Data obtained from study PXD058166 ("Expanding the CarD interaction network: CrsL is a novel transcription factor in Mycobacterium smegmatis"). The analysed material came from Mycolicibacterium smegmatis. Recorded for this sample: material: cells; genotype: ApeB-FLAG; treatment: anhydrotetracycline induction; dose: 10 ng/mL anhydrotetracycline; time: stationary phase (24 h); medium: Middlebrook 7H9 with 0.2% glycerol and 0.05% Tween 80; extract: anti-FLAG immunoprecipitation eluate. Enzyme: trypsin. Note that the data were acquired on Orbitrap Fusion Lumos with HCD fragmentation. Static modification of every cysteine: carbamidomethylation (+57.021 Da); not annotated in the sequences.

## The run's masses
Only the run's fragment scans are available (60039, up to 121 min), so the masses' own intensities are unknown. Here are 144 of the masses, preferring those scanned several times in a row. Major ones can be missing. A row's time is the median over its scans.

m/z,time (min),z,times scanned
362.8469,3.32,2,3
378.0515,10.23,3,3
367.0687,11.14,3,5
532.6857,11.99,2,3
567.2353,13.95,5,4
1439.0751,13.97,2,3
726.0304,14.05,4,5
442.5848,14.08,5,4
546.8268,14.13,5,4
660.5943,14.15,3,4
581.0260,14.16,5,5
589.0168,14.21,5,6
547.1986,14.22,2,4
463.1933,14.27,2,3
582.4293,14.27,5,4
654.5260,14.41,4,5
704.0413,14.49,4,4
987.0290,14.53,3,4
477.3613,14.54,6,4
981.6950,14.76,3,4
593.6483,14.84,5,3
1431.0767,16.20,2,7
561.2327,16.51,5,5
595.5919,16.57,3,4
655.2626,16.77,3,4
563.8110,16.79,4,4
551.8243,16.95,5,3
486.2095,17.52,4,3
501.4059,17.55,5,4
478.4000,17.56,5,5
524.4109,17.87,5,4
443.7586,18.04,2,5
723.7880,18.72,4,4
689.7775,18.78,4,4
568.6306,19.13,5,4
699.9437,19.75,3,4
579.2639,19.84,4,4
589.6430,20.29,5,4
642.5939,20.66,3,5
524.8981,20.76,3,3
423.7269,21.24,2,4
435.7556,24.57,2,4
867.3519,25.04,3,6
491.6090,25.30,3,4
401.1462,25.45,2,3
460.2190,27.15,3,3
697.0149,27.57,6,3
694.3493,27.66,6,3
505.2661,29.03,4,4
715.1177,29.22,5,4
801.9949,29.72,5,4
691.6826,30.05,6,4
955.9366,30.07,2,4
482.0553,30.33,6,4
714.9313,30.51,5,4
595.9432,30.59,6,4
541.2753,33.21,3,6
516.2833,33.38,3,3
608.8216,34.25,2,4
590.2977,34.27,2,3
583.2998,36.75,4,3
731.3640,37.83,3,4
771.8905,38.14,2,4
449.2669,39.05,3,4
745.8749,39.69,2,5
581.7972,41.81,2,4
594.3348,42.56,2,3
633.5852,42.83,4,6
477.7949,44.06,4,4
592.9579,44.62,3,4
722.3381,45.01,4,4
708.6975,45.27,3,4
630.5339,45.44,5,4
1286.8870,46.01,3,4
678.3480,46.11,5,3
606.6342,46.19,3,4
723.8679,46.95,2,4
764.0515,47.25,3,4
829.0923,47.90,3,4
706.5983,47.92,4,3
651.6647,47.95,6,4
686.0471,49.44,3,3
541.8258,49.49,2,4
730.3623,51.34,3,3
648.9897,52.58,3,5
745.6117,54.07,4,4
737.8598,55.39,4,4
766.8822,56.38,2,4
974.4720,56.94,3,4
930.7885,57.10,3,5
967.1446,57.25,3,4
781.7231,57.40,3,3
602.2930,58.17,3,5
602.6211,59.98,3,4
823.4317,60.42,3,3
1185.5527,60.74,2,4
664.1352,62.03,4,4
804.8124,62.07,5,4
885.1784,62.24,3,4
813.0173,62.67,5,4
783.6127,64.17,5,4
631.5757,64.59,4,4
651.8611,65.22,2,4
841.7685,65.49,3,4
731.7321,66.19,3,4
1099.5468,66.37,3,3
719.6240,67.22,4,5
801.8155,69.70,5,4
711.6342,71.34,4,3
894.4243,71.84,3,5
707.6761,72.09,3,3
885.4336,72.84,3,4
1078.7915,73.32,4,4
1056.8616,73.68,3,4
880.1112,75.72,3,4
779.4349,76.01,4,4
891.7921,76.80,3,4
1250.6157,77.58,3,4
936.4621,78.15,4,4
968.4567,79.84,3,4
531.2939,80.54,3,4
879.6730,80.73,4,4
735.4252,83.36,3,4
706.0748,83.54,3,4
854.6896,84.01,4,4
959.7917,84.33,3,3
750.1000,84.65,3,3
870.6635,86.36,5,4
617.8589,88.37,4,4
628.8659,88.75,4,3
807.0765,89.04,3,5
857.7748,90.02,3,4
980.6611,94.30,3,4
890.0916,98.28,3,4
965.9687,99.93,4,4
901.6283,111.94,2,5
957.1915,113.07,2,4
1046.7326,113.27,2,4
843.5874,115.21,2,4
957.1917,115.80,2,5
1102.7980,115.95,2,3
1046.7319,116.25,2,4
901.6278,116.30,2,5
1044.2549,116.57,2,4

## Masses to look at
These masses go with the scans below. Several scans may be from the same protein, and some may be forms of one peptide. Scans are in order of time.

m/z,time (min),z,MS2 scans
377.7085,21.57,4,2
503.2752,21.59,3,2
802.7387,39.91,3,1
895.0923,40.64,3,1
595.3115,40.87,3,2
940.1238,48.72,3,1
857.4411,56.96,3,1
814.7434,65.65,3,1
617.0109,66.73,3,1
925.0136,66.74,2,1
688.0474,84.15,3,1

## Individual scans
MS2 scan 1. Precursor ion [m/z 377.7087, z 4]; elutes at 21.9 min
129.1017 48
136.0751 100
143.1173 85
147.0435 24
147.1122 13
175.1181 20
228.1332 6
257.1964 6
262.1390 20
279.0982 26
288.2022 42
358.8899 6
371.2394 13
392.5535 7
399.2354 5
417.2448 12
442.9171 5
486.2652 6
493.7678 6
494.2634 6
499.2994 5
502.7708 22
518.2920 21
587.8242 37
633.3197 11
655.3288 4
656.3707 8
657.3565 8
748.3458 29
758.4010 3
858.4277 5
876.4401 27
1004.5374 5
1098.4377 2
Matched peaks: {"136.0751": "imm Y", "175.1181": "y1", "228.1332": "int(GIG)", "257.1964": "int(KK)", "288.2022": "y2", "399.2354": "y3-18", "417.2448": "y3", "486.2652": "b5-18", "493.7678": "y8-18(2+)", "502.7708": "y8(2+)", "518.2920": "y4", "587.8242": "y10(2+)", "633.3197": "y5", "748.3458": "y6", "858.4277": "y7-18", "876.4401": "y7", "1004.5374": "y8"}
Proposed sequence: YGIGLKKDDTELR
How sure: 99%

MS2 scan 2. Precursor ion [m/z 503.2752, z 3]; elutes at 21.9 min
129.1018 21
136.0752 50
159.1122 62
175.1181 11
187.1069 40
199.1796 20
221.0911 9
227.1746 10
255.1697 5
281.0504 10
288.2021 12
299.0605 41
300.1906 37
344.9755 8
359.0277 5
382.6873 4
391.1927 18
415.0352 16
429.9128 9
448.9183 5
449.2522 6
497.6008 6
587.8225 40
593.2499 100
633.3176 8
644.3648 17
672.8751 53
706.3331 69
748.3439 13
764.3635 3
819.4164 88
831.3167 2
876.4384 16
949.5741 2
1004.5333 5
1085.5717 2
The same neutral mass as scan 1, at another charge and at about the same time. The peaks in common include that scan's y1, y2, y5, y6, y7, y8 and y10(2+).
Matched peaks: {"136.0752": "imm Y", "175.1181": "y1", "221.0911": "b2", "288.2021": "y2", "391.1927": "b4", "429.9128": "y11(3+)", "448.9183": "y12(3+)", "449.2522": "y12(3+) 13C", "497.6008": "p-17(3+)", "587.8225": "y10(2+)", "633.3176": "y5", "644.3648": "y11(2+)", "672.8751": "y12(2+)", "748.3439": "y6", "876.4384": "y7", "1004.5333": "y8"}
Proposed sequence: YGIGLKKDDTELR
How sure: 99%
Apparently also in the isolation window: SVLISDSER [z=2] - b2 187.1069, b3 300.1906, y5 593.2499, y6 706.3331, y7 819.4164

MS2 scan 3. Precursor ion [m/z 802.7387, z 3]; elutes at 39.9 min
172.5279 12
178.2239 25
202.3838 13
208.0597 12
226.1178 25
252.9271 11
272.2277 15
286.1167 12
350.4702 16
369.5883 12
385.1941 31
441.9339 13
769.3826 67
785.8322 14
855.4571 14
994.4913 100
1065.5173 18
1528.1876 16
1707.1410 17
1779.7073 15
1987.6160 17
Matched peaks: {"226.1178": "int(PQ)", "385.1941": "y7(2+)", "769.3826": "y7", "994.4913": "y9", "1065.5173": "y10"}
Proposed sequence: EAFDKNLGPAGIQAPQPPAVDRD
How sure: 60%

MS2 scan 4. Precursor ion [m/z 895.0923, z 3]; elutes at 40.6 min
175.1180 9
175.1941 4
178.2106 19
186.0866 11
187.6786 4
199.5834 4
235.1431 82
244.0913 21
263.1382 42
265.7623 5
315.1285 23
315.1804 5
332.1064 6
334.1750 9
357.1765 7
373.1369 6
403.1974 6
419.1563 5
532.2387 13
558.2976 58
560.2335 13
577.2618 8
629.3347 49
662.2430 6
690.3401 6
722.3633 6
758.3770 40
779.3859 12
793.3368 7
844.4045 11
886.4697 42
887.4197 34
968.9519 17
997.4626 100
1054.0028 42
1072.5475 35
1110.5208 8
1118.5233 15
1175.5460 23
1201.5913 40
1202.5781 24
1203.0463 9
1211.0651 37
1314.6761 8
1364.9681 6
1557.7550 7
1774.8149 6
Matched peaks: {"175.1180": "y1", "186.0866": "int(AN)", "235.1431": "a2", "244.0913": "int(NE)", "263.1382": "b2", "315.1285": "int(ANE)", "315.1804": "int(WK)", "332.1064": "int(SED)", "334.1750": "b3", "357.1765": "int(NEL)", "373.1369": "int(EDQ)", "558.2976": "y5", "560.2335": "b5-17", "577.2618": "b5", "629.3347": "y6", "690.3401": "b6", "758.3770": "y7", "779.3859": "y13(2+)", "886.4697": "y8", "887.4197": "y15(2+)", "968.9519": "y16(2+)", "997.4626": "b9", "1054.0028": "y18(2+)", "1072.5475": "y9", "1118.5233": "y19(2+)", "1175.5460": "y20(2+)", "1201.5913": "y10", "1211.0651": "y21(2+)", "1314.6761": "y11", "1557.7550": "y13"}
Proposed sequence: YVANELGYSEDQIEWKEAPSAQR
How sure: 99%

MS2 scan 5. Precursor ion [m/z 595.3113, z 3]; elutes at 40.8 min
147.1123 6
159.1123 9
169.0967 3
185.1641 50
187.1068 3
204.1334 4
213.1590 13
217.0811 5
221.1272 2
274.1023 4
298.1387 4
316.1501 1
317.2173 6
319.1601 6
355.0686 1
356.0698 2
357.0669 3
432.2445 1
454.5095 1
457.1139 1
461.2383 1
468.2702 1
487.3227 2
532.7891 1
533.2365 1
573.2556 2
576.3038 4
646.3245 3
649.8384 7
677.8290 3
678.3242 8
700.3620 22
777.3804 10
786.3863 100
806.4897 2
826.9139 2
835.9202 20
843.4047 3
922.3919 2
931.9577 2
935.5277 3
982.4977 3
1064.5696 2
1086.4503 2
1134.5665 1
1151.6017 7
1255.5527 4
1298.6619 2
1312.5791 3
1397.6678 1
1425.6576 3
Matched peaks: {"147.1123": "y1", "159.1123": "y3(2+)", "185.1641": "a2", "213.1590": "b2", "217.0811": "int(DT)", "274.1023": "int(GDT)", "317.2173": "y3", "468.2702": "y8(2+)", "487.3227": "y5", "532.7891": "y9(2+)", "576.3038": "y10(2+)", "649.8384": "y11(2+)", "700.3620": "y12(2+)", "777.3804": "y14-18(2+)", "786.3863": "y14(2+)", "806.4897": "y7", "826.9139": "y15-18(2+)", "835.9202": "y15(2+)", "935.5277": "y8", "1064.5696": "y9", "1134.5665": "y10-17", "1151.6017": "y10", "1298.6619": "y11"}
Proposed sequence: LVGDTFSEERYGIGLK
How sure: 98%

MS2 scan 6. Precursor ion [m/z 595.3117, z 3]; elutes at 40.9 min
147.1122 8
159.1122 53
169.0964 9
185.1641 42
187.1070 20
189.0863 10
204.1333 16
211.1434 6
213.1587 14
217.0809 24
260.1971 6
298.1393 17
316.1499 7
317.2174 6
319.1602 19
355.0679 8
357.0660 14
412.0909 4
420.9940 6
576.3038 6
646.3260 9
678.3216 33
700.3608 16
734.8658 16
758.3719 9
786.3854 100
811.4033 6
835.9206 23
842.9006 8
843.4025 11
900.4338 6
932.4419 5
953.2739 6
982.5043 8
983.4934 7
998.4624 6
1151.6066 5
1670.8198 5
Same precursor as scan 5 and at about the same time. Shared peaks include that scan's y1, y3, y3(2+), y10, y10(2+), y12(2+), y14(2+) and y15(2+).
Matched peaks: {"147.1122": "y1", "159.1122": "y3(2+)", "185.1641": "a2", "189.0863": "int(DT-28)", "213.1587": "b2", "217.0809": "int(DT)", "260.1971": "y2", "317.2174": "y3", "576.3038": "y10(2+)", "700.3608": "y12(2+)", "786.3854": "y14(2+)", "835.9206": "y15(2+)", "1151.6066": "y10", "1670.8198": "y15"}
Proposed sequence: LVGDTFSEERYGIGLK
How sure: 90%

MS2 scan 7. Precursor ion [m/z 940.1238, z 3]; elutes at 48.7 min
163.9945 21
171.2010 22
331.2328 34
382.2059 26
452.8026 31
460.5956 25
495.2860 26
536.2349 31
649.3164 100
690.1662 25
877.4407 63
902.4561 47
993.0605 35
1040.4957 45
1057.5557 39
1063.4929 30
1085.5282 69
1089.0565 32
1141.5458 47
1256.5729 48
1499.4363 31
Matched peaks: {"331.2328": "y3", "382.2059": "int(PGVQ)", "495.2860": "int(PGVQL)", "536.2349": "int(KDEY)", "649.3164": "b5", "877.4407": "y8", "902.4561": "b8", "1040.4957": "y9", "1085.5282": "y19(2+)", "1141.5458": "y10", "1256.5729": "y11"}
Proposed sequence: IKDEYPGVQLQQYDTYSACVEALK
How sure: 90%

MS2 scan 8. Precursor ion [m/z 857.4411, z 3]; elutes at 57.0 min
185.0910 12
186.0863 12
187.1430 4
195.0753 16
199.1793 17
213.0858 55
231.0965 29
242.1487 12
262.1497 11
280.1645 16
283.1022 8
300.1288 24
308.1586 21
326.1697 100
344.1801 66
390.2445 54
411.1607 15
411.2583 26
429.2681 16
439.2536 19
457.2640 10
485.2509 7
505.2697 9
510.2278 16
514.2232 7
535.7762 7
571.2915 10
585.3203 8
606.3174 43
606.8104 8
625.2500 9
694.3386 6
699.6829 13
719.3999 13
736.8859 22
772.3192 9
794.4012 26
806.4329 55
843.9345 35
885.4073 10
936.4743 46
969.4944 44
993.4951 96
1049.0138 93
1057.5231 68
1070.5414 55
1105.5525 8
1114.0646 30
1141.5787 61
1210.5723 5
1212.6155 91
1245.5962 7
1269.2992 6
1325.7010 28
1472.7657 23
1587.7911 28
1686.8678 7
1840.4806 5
Matched peaks: {"186.0863": "int(GQ)", "213.0858": "b2-18", "231.0965": "b2", "242.1487": "int(IQ)", "300.1288": "int(QNG)", "326.1697": "b3-18", "344.1801": "b3", "390.2445": "y3", "429.2681": "a4", "439.2536": "b4-18", "457.2640": "b4", "485.2509": "y8(2+)", "505.2697": "y4", "535.7762": "y9(2+)", "571.2915": "y10(2+)", "585.3203": "b5", "606.3174": "y5", "606.8104": "y11(2+)", "719.3999": "y6", "736.8859": "y13(2+)", "794.4012": "y14(2+)", "806.4329": "y7", "843.9345": "y15(2+)", "936.4743": "y17(2+)", "969.4944": "y8", "993.4951": "y18(2+)", "1049.0138": "y19-17(2+)", "1057.5231": "y19(2+)", "1070.5414": "y9", "1105.5525": "y20-17(2+)", "1114.0646": "y20(2+)", "1141.5787": "y10", "1212.6155": "y11", "1245.5962": "b11", "1325.7010": "y12", "1472.7657": "y13", "1587.7911": "y14", "1686.8678": "y15"}
Proposed sequence: ETLIQNGQVDFIAATYSITDSRK
How sure: 99%

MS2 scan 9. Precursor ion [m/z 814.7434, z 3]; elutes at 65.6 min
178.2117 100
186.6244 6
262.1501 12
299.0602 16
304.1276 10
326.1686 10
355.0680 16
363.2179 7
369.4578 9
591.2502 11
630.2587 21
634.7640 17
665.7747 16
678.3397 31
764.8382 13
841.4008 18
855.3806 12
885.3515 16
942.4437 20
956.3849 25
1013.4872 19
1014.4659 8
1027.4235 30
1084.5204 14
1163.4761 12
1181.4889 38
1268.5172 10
Against scan 8, the neutral mass is about 128.09 Da lighter. Shifted by that mass: scan 8's y3 to 262.1501 (y2 here), y7 to 678.3397 (y6 here), y8 to 841.4008 (y7 here), y9 to 942.4437 (y8 here), y10 to 1013.4872 (y9 here).
Matched peaks: {"262.1501": "y2", "326.1686": "b3-18", "678.3397": "y6", "841.4008": "y7", "942.4437": "y8", "1013.4872": "y9", "1084.5204": "y10"}
Proposed sequence: ETLIQNGQVDFIAATYSITDSR
How sure: 90%

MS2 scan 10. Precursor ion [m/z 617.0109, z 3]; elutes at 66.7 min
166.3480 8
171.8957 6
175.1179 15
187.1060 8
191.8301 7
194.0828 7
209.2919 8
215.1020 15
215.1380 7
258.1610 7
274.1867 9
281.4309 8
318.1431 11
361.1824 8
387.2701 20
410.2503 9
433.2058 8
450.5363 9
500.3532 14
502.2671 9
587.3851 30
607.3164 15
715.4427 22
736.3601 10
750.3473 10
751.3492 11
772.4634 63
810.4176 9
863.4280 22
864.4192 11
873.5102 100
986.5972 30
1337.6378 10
Matched peaks: {"175.1179": "y1", "187.1060": "a2", "215.1020": "b2", "215.1380": "int(IT)", "274.1867": "y2", "318.1431": "int(GPY)", "387.2701": "y3", "433.2058": "b4", "500.3532": "y4", "587.3851": "y5", "715.4427": "y6", "750.3473": "b7", "772.4634": "y7", "863.4280": "b8", "873.5102": "y8", "986.5972": "y9"}
Proposed sequence: VDFAGPYLITGQSLLVR
How sure: 99%

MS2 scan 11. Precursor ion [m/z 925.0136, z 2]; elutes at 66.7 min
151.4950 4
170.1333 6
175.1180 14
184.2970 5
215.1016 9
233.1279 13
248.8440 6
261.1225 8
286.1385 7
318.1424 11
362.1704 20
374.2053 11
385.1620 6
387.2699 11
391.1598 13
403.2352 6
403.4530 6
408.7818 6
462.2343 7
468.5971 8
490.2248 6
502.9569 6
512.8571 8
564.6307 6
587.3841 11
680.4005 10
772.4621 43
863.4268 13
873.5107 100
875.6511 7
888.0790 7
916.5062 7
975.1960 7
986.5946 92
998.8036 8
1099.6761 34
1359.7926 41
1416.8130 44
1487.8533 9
Same neutral mass as scan 10, at another charge and at about the same time. Shared peaks include scan 10's b2, b8, y1, y3, y5, y7, y8 and y9.
Matched peaks: {"175.1180": "y1", "215.1016": "b2", "233.1279": "int(PY-28)", "261.1225": "int(PY)", "318.1424": "int(GPY)", "362.1704": "b3", "374.2053": "int(PYL)", "387.2699": "y3", "391.1598": "int(DFAG)", "462.2343": "a5", "490.2248": "b5", "587.3841": "y5", "680.4005": "y12(2+)", "772.4621": "y7", "863.4268": "b8", "873.5107": "y8", "986.5946": "y9", "1099.6761": "y10", "1359.7926": "y12", "1416.8130": "y13", "1487.8533": "y14"}
Proposed sequence: VDFAGPYLITGQSLLVR
How sure: 99%

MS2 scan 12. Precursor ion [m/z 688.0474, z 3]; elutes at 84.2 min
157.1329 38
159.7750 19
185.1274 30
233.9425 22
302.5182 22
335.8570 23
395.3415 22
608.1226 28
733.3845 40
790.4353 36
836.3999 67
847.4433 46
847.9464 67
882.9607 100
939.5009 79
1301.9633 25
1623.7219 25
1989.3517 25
Matched peaks: {"157.1329": "a2", "185.1274": "b2", "733.3845": "y12(2+)", "847.4433": "y14(2+)", "847.9464": "y14(2+) 13C", "882.9607": "y15(2+)", "939.5009": "y16(2+)"}
Proposed sequence: ALLADLVCVVVFCTIGRR
How sure: 60%

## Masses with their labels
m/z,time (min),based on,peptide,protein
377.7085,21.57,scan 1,YGIGLKKDDTELR,Glutamate binding protein (A0QVX3)
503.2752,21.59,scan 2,YGIGLKKDDTELR,Glutamate binding protein (A0QVX3)
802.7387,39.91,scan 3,EAFDKNLGPAGIQAPQPPAVDRD (uncertain),"Glutamate binding protein (A0QVX3), if the peptide is right"
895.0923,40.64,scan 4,YVANELGYSEDQIEWKEAPSAQR,Glutamate binding protein (A0QVX3)
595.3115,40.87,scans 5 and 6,LVGDTFSEERYGIGLK,Glutamate binding protein (A0QVX3)
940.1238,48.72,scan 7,IKDEYPGVQLQQYDTYSACVEALK,Glutamate binding protein (A0QVX3)
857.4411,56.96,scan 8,ETLIQNGQVDFIAATYSITDSRK,Glutamate binding protein (A0QVX3)
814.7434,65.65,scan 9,ETLIQNGQVDFIAATYSITDSR,Glutamate binding protein (A0QVX3)
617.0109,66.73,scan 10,VDFAGPYLITGQSLLVR,Glutamate binding protein (A0QVX3)
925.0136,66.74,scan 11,VDFAGPYLITGQSLLVR,Glutamate binding protein (A0QVX3)
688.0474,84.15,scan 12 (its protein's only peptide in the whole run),ALLADLVCVVVFCTIGRR (uncertain),"Probable conserved transmembrane protein (A0QP23), if the peptide is right (rests on one peptide)"

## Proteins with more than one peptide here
- Scans 1, 2, 4, 5, 6, 7, 8, 9, 10 and 11: 7 peptides of Glutamate binding protein (MSMEG_2727, A0QVX3). These scans cover residues 67-112, 115-131, 161-184 and 211-233 of its 273 residues. Scan 3 may belong here too.